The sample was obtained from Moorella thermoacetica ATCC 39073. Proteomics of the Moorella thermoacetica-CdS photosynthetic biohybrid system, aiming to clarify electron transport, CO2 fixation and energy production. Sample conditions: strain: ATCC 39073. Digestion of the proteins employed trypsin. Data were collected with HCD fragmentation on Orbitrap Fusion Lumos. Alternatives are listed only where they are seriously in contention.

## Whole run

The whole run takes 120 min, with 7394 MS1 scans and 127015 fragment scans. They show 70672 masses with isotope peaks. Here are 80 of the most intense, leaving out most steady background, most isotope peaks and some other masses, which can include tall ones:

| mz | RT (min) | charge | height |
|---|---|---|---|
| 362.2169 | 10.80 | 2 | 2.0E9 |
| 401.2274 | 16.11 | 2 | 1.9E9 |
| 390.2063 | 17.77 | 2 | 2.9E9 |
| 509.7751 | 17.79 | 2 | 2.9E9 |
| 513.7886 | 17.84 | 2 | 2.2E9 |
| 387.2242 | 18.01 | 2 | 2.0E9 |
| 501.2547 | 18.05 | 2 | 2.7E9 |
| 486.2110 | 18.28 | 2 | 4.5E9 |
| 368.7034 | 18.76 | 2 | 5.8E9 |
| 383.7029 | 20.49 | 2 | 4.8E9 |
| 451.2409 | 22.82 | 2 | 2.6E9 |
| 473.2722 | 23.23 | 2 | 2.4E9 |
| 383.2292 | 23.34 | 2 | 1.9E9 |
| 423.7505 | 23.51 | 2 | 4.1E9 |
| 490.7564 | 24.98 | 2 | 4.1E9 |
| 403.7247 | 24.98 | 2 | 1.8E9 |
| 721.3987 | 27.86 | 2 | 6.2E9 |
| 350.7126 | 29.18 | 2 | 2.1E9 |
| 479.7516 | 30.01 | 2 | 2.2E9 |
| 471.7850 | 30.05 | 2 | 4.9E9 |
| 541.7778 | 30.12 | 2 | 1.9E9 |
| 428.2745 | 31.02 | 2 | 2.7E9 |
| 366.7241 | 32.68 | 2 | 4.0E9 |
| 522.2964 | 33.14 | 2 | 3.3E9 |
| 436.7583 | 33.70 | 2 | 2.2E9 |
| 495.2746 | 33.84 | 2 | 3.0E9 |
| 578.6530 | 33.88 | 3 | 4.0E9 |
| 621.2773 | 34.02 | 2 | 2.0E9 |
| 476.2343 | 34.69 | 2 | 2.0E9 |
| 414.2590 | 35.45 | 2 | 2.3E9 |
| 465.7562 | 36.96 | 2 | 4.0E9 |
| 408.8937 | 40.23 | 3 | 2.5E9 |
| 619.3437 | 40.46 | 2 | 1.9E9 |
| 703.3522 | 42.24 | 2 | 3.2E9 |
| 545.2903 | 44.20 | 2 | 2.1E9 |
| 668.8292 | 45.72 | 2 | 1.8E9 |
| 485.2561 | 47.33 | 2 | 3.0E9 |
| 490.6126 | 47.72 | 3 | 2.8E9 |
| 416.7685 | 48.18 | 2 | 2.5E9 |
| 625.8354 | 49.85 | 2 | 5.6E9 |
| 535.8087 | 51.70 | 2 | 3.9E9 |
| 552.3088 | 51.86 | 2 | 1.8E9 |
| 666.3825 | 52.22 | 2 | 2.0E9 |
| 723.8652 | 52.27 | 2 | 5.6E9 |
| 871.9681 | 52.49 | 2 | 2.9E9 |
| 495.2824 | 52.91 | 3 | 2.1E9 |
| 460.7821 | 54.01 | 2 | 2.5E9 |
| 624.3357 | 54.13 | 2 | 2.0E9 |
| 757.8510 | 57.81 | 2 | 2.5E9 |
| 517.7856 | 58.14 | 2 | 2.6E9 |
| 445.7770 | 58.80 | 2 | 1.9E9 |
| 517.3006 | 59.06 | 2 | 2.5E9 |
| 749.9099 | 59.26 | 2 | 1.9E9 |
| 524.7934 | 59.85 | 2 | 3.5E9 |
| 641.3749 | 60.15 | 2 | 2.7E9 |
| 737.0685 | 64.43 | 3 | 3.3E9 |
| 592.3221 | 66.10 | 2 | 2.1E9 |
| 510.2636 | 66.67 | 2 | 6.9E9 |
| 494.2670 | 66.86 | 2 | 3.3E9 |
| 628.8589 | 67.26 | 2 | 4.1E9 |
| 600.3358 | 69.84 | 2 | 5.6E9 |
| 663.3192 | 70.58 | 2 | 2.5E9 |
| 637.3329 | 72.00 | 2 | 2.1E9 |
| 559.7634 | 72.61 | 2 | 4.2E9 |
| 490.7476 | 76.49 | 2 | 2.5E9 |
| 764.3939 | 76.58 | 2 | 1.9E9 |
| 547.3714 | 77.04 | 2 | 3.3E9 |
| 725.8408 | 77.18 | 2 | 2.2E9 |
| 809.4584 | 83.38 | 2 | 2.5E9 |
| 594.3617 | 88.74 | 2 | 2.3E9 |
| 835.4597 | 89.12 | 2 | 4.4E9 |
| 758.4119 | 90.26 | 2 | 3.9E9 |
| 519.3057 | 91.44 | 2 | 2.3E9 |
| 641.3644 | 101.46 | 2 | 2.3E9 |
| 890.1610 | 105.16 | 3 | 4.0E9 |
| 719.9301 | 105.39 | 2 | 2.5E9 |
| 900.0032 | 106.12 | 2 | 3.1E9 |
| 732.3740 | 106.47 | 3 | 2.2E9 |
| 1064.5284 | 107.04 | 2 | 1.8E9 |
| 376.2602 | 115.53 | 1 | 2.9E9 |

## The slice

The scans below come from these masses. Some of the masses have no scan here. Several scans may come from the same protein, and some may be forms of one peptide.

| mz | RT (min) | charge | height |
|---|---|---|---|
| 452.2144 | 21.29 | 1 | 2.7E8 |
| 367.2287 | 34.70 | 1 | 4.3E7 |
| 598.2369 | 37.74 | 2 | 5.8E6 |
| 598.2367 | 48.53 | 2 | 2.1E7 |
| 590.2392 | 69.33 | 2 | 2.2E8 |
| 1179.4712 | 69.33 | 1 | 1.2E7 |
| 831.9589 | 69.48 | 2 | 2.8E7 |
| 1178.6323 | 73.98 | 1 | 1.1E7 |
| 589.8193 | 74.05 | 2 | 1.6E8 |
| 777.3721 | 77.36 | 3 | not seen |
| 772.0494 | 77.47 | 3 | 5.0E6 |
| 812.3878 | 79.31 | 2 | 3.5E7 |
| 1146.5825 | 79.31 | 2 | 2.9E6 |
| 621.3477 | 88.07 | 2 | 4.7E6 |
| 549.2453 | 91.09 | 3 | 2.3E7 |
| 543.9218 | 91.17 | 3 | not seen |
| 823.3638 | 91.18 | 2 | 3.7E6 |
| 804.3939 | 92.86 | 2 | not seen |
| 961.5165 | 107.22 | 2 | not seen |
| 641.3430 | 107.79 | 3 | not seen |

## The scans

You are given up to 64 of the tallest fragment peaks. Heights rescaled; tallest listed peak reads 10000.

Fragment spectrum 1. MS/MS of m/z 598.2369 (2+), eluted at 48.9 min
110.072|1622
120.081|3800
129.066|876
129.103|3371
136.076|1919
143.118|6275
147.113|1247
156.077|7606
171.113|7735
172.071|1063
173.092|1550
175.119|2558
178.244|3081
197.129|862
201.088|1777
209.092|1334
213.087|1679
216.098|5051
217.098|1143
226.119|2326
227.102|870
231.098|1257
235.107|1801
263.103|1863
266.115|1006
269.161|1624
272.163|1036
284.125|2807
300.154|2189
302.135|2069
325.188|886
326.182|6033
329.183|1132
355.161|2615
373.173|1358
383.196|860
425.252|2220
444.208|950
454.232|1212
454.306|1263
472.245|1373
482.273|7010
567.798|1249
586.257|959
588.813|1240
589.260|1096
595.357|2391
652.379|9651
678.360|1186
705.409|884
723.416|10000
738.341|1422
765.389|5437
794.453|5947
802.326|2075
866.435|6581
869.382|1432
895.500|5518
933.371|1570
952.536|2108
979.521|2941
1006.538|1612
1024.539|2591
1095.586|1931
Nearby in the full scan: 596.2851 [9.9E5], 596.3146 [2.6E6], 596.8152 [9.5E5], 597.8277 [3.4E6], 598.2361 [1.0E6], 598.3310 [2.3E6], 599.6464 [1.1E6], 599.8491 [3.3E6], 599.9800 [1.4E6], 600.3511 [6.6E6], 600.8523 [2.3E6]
Likeliest peptide: FDMSEYM(ox)EK, highly likely
Matched peaks:
147.11  y1
586.26  y4
802.33  y6
933.37  y7
263.10  b2
129.10  y1-H2O
235.11  a2
120.08  imm. F
136.08  imm. Y

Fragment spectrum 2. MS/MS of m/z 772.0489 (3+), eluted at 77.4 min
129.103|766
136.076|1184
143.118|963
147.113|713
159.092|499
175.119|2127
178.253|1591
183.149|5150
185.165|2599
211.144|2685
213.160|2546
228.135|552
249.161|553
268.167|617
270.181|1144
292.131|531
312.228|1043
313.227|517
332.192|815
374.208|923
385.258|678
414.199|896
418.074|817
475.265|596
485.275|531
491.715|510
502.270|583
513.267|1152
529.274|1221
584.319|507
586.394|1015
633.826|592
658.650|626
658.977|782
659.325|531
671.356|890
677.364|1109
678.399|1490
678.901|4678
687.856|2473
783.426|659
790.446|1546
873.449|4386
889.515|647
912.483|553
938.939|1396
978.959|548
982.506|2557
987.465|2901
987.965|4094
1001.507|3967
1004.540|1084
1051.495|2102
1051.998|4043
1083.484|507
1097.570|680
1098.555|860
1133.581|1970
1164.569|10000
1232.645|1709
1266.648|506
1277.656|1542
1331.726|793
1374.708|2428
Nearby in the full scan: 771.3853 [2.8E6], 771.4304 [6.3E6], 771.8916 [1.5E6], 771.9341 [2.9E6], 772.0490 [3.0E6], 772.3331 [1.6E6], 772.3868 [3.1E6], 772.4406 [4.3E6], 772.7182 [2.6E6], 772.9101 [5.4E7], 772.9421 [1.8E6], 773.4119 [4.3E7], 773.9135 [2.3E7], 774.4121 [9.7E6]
Likeliest peptide: LVGAPPGYVGYEESGQLTEAVR, carrying a sodium ion in place of a proton (+21.982 Da) at an undetermined site, about even
Matched peaks:
175.12  y1
938.94  y17^2+
987.47  y18^2+
1051.50  y20^2+
213.16  b2
270.18  b3
978.96  y18-NH3^2+
185.17  a2
136.08  imm. Y
987.97  y18^2+ 13C
1052.00  y20^2+ 13C

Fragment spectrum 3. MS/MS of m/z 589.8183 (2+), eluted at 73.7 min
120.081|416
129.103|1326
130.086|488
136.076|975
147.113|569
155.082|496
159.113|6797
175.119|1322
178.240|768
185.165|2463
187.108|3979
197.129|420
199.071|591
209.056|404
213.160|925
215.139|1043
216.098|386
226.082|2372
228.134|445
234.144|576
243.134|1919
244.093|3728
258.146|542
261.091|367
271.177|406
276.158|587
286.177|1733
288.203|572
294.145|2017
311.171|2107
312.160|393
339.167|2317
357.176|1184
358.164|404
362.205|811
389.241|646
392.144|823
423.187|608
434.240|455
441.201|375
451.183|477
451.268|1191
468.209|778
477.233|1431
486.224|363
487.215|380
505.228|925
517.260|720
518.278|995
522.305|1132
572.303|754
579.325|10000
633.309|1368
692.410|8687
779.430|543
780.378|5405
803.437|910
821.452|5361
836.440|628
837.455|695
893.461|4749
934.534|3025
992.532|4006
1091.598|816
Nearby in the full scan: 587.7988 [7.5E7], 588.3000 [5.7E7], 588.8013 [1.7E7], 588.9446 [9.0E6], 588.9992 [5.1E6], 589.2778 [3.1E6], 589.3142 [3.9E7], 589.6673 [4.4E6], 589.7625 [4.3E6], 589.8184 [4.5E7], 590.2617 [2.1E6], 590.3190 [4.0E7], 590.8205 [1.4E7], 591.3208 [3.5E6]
Likeliest peptide: SVVLFDEIEK, almost certain
Matched peaks:
147.11  y1
276.16  y2
389.24  y3
518.28  y4
633.31  y5
780.38  y6
893.46  y7
992.53  y8
1091.60  y9
187.11  b2
286.18  b3
129.10  y1-H2O
130.09  y1-NH3
258.15  y2-H2O
159.11  a2
358.16  DEI internal
392.14  FDE internal
505.23  LFDE internal
120.08  imm. F
Likely co-fragmented peptide: ENLELGAYLR (2+), giving y1 175.12, b2 244.09, y2 288.20, b3 357.18, y3 451.27, y4 522.31, y5 579.33, y6 692.41, y7 821.45, y8 934.53

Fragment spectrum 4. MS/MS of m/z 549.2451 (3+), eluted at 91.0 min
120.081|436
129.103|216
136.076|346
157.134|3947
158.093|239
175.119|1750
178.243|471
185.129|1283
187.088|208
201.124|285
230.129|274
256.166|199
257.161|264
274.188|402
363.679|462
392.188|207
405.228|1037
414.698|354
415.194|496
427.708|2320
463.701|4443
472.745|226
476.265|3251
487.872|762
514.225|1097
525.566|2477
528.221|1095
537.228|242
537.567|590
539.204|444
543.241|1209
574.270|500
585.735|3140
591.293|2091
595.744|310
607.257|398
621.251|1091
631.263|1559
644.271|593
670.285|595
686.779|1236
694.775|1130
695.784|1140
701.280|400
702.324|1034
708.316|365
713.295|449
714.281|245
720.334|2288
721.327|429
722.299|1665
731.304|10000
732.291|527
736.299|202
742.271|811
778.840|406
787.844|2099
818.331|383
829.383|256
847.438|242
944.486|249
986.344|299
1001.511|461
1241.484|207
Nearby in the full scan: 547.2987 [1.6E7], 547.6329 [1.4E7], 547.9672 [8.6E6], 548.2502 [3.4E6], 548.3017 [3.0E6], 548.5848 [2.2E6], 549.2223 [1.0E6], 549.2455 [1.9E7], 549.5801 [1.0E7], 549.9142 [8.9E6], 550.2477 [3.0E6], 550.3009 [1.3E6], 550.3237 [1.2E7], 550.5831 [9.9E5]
Likeliest peptide: ALAEALFGDEDAMVR + a calcium ion in place of two protons (+37.947 Da) (site open), highly likely
Matched peaks:
175.12  y1
274.19  y2
405.23  y3
476.27  y4
591.29  y5
720.33  y6
539.20  y9^2+
595.74  y10^2+
631.26  y11^2+
695.78  y12^2+
731.30  y13^2+
487.87  y13^3+
787.84  y14^2+
525.57  y14^3+
185.13  b2
256.17  b3
158.09  y1-NH3
257.16  y2-NH3
574.27  y5-NH3
702.32  y6-H2O
686.78  y12-H2O^2+
722.30  y13-H2O^2+
778.84  y14-H2O^2+
157.13  a2
543.24  parent-H2O^3+
120.08  imm. F

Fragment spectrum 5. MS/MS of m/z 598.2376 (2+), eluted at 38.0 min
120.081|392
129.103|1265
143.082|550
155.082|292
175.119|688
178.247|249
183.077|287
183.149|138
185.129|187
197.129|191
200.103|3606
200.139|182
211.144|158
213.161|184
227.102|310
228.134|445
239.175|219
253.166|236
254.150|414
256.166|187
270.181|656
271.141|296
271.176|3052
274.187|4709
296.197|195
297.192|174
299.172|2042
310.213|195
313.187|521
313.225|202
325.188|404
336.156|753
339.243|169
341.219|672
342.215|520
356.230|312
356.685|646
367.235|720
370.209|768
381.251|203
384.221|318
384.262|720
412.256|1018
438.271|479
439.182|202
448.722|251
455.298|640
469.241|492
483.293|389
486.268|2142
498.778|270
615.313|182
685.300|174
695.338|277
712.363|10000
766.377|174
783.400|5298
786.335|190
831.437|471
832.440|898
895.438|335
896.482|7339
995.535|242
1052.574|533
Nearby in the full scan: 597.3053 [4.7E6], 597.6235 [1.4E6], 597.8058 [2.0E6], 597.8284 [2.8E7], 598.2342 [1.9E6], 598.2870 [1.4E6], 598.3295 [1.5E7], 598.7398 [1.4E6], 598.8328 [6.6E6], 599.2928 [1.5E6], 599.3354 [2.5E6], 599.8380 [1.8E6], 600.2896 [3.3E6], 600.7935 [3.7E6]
Likeliest peptide: FDM(ox)SEYMEK, about even
Matched peaks:
786.34  y6
129.10  y1-H2O
120.08  imm. F

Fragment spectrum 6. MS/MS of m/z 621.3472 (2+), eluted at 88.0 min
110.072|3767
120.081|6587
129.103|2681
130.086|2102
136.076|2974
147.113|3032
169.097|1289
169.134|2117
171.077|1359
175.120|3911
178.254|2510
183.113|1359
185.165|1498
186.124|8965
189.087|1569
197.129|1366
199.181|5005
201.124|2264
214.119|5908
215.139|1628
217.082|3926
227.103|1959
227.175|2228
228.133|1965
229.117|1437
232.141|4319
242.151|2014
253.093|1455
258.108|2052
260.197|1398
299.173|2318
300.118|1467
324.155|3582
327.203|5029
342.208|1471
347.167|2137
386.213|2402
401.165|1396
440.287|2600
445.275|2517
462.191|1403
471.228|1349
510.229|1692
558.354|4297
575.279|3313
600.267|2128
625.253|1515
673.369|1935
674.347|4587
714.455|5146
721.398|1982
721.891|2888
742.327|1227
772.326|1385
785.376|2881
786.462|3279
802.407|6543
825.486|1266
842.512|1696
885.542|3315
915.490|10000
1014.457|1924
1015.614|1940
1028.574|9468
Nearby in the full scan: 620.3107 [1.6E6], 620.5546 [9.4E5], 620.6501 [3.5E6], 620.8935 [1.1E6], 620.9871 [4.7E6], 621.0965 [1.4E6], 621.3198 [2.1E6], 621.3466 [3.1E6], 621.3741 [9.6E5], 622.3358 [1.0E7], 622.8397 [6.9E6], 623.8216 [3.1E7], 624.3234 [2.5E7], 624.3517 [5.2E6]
Likeliest peptide: NVLLQVLDDGR, almost certain
Matched peaks:
175.12  y1
232.14  y2
347.17  y3
462.19  y4
575.28  y5
674.35  y6
802.41  y7
915.49  y8
1028.57  y9
214.12  b2
327.20  b3
440.29  b4
785.38  y7-NH3
186.12  a2
401.17  LDDG internal

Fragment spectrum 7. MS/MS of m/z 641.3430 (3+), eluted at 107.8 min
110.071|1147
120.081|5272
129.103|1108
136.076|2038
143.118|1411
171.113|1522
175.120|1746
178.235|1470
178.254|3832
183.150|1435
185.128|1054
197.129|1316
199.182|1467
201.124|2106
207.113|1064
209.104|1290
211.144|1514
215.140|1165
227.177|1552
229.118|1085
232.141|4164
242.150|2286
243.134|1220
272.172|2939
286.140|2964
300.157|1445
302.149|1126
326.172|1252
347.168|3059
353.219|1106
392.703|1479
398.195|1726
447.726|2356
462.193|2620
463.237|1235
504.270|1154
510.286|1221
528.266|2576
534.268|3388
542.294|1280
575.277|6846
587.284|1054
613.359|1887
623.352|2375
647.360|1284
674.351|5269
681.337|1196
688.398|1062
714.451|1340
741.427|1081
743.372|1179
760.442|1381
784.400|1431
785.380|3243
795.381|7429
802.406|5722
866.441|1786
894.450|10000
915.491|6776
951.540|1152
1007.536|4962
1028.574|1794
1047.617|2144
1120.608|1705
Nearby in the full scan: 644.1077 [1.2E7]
Relative to scan 6, this peptide measures about 680.33 Da heavier. Shared peaks include scan 6's y2, y3, y4, y5, y6, y7, y8 and y9. Shifted by that mass: that scan's b2 to 894.45 (b8 here), b3 to 1007.54 (b9 here), b4 to 1120.61 (b10 here).
Likeliest peptide: AHPDIFNVLLQVLDDGR, almost certain
Matched peaks:
175.12  y1
232.14  y2
347.17  y3
462.19  y4
575.28  y5
674.35  y6
802.41  y7
915.49  y8
1028.57  y9
209.10  b2
534.27  b5
681.34  b6
795.38  b7
398.20  b7^2+
894.45  b8
447.73  b8^2+
1007.54  b9
504.27  b9^2+
1120.61  b10
784.40  y7-H2O
785.38  y7-NH3
392.70  y7-H2O^2+
199.18  LL-CO internal
201.12  DI-CO internal
227.18  LL internal
229.12  DI internal
242.15  LQ internal
326.17  PDI internal
587.28  PDIFN internal
110.07  imm. H
120.08  imm. F

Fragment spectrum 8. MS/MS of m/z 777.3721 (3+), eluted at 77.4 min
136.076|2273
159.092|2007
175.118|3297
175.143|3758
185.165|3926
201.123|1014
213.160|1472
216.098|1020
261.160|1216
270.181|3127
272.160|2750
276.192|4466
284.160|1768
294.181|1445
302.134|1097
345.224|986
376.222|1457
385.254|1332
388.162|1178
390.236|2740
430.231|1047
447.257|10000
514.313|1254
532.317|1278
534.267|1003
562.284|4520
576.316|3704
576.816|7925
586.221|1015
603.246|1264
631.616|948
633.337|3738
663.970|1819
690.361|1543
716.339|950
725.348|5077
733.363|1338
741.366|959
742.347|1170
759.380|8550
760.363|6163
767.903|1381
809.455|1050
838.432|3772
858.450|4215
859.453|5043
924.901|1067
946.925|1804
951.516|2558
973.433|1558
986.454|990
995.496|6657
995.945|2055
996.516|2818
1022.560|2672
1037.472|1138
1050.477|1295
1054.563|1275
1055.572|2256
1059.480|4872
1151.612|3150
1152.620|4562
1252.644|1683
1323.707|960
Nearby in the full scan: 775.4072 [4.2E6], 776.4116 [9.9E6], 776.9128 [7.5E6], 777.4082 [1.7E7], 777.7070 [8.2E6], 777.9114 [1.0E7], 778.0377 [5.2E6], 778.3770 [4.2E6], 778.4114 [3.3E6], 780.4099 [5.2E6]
Likeliest peptide: no reliable match

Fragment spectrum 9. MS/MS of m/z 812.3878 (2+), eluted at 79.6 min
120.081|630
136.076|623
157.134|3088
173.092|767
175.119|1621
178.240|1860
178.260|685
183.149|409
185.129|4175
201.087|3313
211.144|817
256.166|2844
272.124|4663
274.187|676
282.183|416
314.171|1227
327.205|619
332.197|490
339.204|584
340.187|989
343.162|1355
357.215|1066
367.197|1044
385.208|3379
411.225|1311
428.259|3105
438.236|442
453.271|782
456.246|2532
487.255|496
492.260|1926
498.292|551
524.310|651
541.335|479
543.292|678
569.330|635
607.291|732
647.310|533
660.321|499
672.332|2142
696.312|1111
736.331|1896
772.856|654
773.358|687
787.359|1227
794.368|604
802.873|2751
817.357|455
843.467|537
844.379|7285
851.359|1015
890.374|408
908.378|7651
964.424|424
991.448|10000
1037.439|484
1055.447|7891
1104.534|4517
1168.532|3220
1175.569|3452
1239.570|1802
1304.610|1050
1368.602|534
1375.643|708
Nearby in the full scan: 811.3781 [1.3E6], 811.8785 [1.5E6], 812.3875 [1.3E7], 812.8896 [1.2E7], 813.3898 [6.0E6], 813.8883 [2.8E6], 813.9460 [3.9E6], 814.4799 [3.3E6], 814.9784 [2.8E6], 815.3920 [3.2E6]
Compared with scan 4, this peptide measures about 21.95 Da lighter. Recurring here: that scan's b2, b3, y1 and y2.
Likeliest peptide: ALAEALFGDEDAM(ox)VR, almost certain
Matched peaks:
175.12  y1
274.19  y2
492.26  y4
607.29  y5
736.33  y6
851.36  y7
908.38  y8
1055.45  y9
1168.53  y10
1239.57  y11
1368.60  y12
185.13  b2
256.17  b3
385.21  b4
456.25  b5
569.33  b6
428.26  y4-CH4SO
543.29  y5-CH4SO
672.33  y6-CH4SO
787.36  y7-CH4SO
844.38  y8-CH4SO
890.37  y8-H2O
991.45  y9-CH4SO
1037.44  y9-H2O
1104.53  y10-CH4SO
1175.57  y11-CH4SO
1304.61  y12-CH4SO
1375.64  y13-CH4SO
367.20  b4-H2O
438.24  b5-H2O
157.13  a2
357.22  a4
541.34  a6
173.09  AE-CO internal
201.09  AE internal
272.12  AEA internal
314.17  LAE internal
332.20  ALF internal
120.08  imm. F

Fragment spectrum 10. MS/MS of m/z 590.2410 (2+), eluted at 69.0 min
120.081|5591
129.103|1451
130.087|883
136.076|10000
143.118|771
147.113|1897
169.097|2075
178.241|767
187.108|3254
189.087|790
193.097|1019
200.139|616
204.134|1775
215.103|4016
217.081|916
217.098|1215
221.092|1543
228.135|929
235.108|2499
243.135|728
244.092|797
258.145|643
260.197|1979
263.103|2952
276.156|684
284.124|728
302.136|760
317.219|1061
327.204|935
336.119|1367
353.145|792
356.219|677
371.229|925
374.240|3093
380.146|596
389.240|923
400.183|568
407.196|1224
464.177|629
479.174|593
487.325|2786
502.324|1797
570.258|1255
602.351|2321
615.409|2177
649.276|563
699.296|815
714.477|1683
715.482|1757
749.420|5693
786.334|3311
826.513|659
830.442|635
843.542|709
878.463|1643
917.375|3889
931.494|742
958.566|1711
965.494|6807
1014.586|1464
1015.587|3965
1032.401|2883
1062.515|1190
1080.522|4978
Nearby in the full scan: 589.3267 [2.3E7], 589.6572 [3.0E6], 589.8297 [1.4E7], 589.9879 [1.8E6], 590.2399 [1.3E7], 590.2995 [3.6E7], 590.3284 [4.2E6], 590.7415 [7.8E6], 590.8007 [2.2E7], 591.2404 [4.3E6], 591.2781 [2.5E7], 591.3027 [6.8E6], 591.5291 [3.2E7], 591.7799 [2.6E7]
Compared with scan 1, this peptide measures about 15.99 Da lighter. The peaks in common include scan 1's b2 and y1. Moved by the same mass: that scan's y4 to 570.26, y6 to 786.33, y7 to 917.38.
Likeliest peptide: FDMSEYMEK, almost certain
Matched peaks:
147.11  y1
276.16  y2
407.20  y3
570.26  y4
699.30  y5
786.33  y6
917.38  y7
1032.40  y8
263.10  b2
129.10  y1-H2O
130.09  y1-NH3
258.15  y2-H2O
235.11  a2
380.15  SEY internal
120.08  imm. F
136.08  imm. Y
Likely co-fragmented peptide: VDSEFDLGLGK (2+), giving y2 204.13, b2 215.10, b3 302.14, y3 317.22, y4 374.24, y5 487.33, y6 602.35, y7 749.42, y8 878.46, y9 965.49, y10 1080.52

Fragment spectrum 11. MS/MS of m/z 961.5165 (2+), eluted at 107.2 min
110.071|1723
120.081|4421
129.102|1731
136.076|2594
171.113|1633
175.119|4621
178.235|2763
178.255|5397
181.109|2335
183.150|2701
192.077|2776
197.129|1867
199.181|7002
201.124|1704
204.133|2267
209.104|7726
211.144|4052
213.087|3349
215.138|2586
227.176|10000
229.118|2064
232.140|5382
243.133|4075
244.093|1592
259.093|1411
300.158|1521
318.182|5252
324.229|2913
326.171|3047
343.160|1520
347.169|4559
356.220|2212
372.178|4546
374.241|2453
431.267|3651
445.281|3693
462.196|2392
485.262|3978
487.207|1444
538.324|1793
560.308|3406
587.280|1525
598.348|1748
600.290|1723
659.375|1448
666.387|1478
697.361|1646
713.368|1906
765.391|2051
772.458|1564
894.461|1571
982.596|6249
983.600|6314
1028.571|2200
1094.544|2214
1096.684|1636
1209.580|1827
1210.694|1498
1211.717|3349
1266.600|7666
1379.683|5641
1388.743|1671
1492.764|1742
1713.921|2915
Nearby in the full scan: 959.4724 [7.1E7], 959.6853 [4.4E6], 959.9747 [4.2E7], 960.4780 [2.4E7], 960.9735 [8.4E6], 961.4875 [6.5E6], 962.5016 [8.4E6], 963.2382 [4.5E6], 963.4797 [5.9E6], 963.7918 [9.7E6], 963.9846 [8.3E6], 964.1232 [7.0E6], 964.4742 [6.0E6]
The same neutral mass as scan 7, at another charge. Shared peaks include that scan's b2, y1, y2, y3, y4 and y9.
Likeliest peptide: AHPDIFNVLLQVLDDGR, highly likely
Matched peaks:
175.12  y1
232.14  y2
347.17  y3
462.20  y4
1028.57  y9
1388.74  y12
1713.92  y15
209.10  b2
181.11  a2
326.17  PDI internal
587.28  PDIFN internal
110.07  imm. H
120.08  imm. F

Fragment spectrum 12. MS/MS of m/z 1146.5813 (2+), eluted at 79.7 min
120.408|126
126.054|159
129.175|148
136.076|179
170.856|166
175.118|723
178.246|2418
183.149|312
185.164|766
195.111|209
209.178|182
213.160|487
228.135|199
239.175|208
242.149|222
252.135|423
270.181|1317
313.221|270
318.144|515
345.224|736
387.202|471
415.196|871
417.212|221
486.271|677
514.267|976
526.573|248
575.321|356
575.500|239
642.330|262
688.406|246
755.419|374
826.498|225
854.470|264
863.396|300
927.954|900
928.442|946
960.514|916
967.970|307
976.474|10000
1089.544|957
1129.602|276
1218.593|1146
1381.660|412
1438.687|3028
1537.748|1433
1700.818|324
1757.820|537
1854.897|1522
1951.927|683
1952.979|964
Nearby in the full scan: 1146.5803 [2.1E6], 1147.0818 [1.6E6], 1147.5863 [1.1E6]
Likeliest peptide: LVGAPPGYVGYEESGQLTEAVR, almost certain
Matched peaks:
175.12  y1
345.22  y3
575.32  y5
688.41  y6
960.51  y9
1089.54  y10
1218.59  y11
1381.66  y12
1438.69  y13
1537.75  y14
1700.82  y15
1757.82  y16
1854.90  y17
927.95  y17^2+
1951.93  y18
976.47  y18^2+
213.16  b2
270.18  b3
755.42  b8
854.47  b9
967.97  y18-NH3^2+
185.16  a2
195.11  PP internal
228.14  VGA internal
242.15  QL internal
252.14  PPG internal
318.14  PGY internal
415.20  PPGY internal
417.21  PGYV internal
514.27  PPGYV internal
136.08  imm. Y

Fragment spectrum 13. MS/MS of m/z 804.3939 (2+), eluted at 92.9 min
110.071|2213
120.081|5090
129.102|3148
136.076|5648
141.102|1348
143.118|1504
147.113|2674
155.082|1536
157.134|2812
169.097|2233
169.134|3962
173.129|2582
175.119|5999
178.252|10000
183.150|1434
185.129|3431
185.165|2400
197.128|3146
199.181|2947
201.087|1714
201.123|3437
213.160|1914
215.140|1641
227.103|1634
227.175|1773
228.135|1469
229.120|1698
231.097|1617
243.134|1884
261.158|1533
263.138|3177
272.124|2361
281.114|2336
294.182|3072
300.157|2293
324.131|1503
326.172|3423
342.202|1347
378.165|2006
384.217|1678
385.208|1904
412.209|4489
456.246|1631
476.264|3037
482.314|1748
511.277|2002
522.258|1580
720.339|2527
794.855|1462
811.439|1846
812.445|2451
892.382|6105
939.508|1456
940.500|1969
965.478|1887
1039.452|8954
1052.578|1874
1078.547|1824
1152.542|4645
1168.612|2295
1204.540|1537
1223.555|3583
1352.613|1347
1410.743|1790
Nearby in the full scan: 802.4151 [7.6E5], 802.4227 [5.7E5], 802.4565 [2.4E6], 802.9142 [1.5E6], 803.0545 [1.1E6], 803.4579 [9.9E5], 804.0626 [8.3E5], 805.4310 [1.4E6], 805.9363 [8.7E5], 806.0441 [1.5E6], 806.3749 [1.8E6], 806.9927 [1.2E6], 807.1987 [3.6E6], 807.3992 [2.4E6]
Against scan 9, the neutral mass is about 15.99 Da lighter. Shared peaks include scan 9's b2, b4, b5 and y1. Moved by the same mass: scan 9's y4 to 476.26, y6 to 720.34, y8 to 892.38, y9 to 1039.45, y10 to 1152.54.
Likeliest peptide: ALAEALFGDEDAMVR, almost certain
Matched peaks:
175.12  y1
476.26  y4
720.34  y6
892.38  y8
1039.45  y9
1152.54  y10
1352.61  y12
185.13  b2
385.21  b4
456.25  b5
157.13  a2
272.12  AEA internal
120.08  imm. F

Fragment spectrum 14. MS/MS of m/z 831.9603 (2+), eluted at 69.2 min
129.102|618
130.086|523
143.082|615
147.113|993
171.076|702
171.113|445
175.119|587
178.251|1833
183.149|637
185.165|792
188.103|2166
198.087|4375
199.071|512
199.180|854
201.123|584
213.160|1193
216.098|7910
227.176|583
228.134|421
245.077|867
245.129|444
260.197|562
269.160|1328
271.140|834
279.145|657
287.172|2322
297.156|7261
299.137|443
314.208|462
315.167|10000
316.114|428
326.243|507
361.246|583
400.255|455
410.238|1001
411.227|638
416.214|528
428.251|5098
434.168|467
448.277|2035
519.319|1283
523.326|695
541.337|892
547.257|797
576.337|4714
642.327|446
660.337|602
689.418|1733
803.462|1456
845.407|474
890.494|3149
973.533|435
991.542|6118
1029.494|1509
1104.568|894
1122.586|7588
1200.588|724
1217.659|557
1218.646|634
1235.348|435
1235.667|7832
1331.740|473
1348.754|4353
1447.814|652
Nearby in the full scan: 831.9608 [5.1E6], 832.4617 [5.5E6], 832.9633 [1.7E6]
Likeliest peptide: NTVIIMTSNIGASTIK, almost certain
Matched peaks:
147.11  y1
260.20  y2
361.25  y3
448.28  y4
519.32  y5
576.34  y6
689.42  y7
803.46  y8
890.49  y9
991.54  y10
1122.59  y11
1235.67  y12
1348.75  y13
1447.81  y14
216.10  b2
315.17  b3
428.25  b4
541.34  b5
129.10  y1-H2O
130.09  y1-NH3
973.53  y10-H2O
1104.57  y11-H2O
1217.66  y12-H2O
1218.65  y12-NH3
198.09  b2-H2O
199.07  b2-NH3
297.16  b3-H2O
410.24  b4-H2O
411.23  b4-NH3
523.33  b5-H2O
188.10  a2
287.17  a3
400.26  a4
171.11  IG internal
185.17  VI-CO internal
199.18  II-CO internal
201.12  TV internal
213.16  VI internal
227.18  II internal
228.13  NI internal
314.21  TVI internal
326.24  VII internal
416.21  TSNI internal
434.17  MTSN internal

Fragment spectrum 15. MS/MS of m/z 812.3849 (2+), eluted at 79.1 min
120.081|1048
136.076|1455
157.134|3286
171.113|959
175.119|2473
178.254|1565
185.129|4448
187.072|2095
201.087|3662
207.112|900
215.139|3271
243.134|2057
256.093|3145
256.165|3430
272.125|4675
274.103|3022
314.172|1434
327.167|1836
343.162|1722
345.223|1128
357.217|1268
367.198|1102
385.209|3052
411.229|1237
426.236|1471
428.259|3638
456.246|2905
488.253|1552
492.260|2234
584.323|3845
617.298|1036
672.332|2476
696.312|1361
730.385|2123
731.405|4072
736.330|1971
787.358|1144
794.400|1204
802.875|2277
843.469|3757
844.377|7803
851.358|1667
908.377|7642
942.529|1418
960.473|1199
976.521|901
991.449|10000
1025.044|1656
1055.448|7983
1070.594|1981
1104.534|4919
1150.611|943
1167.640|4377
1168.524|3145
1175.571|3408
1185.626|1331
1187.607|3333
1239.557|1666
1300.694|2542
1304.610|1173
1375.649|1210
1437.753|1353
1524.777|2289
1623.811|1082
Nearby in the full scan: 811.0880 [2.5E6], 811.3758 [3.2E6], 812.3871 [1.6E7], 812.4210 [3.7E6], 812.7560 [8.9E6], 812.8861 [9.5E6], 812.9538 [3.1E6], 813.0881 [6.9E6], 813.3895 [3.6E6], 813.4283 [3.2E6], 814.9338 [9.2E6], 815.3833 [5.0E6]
The same precursor as scan 9 and at about the same time. The peaks in common include that scan's b5, y1, y4, y6, y7, y8, y9 and y10.
Likeliest peptide: ALAEALFGDEDAM(ox)VR, almost certain
Matched peaks:
175.12  y1
492.26  y4
736.33  y6
851.36  y7
908.38  y8
1055.45  y9
1168.52  y10
185.13  b2
256.17  b3
385.21  b4
456.25  b5
428.26  y4-CH4SO
672.33  y6-CH4SO
787.36  y7-CH4SO
844.38  y8-CH4SO
991.45  y9-CH4SO
1104.53  y10-CH4SO
1175.57  y11-CH4SO
1304.61  y12-CH4SO
1375.65  y13-CH4SO
367.20  b4-H2O
157.13  a2
357.22  a4
272.13  AEA internal
314.17  LAE internal
120.08  imm. F
Likely co-fragmented peptide: ADSLPTGAVVSHINLNDGTVEGLR (3+), giving b2 187.07, b3 274.10, y3 345.22, y7 731.41, y9 960.47, y11 1187.61, y12 1300.69, y13 1437.75, y14 1524.78

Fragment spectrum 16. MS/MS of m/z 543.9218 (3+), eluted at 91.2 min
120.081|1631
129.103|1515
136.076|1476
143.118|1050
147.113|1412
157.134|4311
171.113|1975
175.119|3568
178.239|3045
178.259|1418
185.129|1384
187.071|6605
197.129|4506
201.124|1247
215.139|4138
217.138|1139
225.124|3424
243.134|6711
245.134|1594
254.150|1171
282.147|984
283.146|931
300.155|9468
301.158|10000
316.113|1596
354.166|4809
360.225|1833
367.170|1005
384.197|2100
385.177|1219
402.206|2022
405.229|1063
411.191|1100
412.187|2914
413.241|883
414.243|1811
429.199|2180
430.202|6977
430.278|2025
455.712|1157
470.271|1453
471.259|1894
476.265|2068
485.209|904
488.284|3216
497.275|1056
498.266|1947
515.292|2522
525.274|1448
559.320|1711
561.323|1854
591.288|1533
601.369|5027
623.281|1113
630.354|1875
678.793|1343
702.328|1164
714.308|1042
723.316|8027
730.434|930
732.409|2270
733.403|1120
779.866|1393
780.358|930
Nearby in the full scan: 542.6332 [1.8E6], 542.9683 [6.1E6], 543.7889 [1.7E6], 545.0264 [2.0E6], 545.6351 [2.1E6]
Relative to scan 13, this peptide measures about 21.97 Da heavier. Shared peaks include scan 13's b2, y1 and y4.
Likeliest peptide: ALAEALFGDEDAMVR, carrying a sodium ion in place of a proton (+21.982 Da) at an undetermined site, highly likely
Matched peaks:
175.12  y1
405.23  y3
476.27  y4
591.29  y5
623.28  y11^2+
723.32  y13^2+
779.87  y14^2+
185.13  b2
702.33  y6-H2O
678.79  y12-H2O^2+
157.13  a2
120.08  imm. F

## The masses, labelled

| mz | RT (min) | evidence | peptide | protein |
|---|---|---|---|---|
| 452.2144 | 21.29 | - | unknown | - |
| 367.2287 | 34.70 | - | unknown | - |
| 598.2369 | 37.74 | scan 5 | FDM(ox)SEYMEK (uncertain) | ATPases with chaperone activity, ATP-binding subunit (Q2RM39), if the peptide is right |
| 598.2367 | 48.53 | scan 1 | FDMSEYM(ox)EK | ATPases with chaperone activity, ATP-binding subunit (Q2RM39) |
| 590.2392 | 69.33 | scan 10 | FDMSEYMEK | ATPases with chaperone activity, ATP-binding subunit (Q2RM39) |
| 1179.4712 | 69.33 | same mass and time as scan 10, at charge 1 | FDMSEYMEK | ATPases with chaperone activity, ATP-binding subunit (Q2RM39) |
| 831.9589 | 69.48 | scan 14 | NTVIIMTSNIGASTIK | ATPases with chaperone activity, ATP-binding subunit (Q2RM39) |
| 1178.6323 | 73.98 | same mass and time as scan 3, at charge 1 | SVVLFDEIEK | ATPases with chaperone activity, ATP-binding subunit (Q2RM39) |
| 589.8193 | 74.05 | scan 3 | SVVLFDEIEK | ATPases with chaperone activity, ATP-binding subunit (Q2RM39) |
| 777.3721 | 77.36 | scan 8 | unknown | - |
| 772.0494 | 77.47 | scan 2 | LVGAPPGYVGYEESGQLTEAVR with a sodium ion in place of a proton (+21.982 Da); the site is not settled (only a guess) | ATPases with chaperone activity, ATP-binding subunit (Q2RM39), if the peptide is right |
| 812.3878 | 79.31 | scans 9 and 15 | ALAEALFGDEDAM(ox)VR | ATPases with chaperone activity, ATP-binding subunit (Q2RM39) |
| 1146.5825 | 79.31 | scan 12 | LVGAPPGYVGYEESGQLTEAVR | ATPases with chaperone activity, ATP-binding subunit (Q2RM39) |
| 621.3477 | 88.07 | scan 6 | NVLLQVLDDGR | ATPases with chaperone activity, ATP-binding subunit (Q2RM39) |
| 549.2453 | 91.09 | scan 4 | ALAEALFGDEDAMVR and a calcium ion in place of two protons (+37.947 Da), position not fixed by the fragments | ATPases with chaperone activity, ATP-binding subunit (Q2RM39) |
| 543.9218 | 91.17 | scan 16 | ALAEALFGDEDAMVR, carrying a sodium ion in place of a proton (+21.982 Da) at an undetermined site | ATPases with chaperone activity, ATP-binding subunit (Q2RM39) |
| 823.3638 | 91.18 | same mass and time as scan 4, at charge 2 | ALAEALFGDEDAMVR plus a calcium ion in place of two protons (+37.947 Da), site not determined | ATPases with chaperone activity, ATP-binding subunit (Q2RM39) |
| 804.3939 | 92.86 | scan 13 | ALAEALFGDEDAMVR | ATPases with chaperone activity, ATP-binding subunit (Q2RM39) |
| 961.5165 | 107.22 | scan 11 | AHPDIFNVLLQVLDDGR | ATPases with chaperone activity, ATP-binding subunit (Q2RM39) |
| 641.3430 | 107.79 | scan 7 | AHPDIFNVLLQVLDDGR | ATPases with chaperone activity, ATP-binding subunit (Q2RM39) |

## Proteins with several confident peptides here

- Scans 1, 3, 4, 6, 7, 9, 10, 11, 12, 13, 14, 15 and 16: 7 peptides of ATPases with chaperone activity, ATP-binding subunit (Moth_0162, Q2RM39). These scans cover residues 588-611, 617-638, 643-669 and 682-697 of its 840 residues. Scans 2 and 5 may belong here too.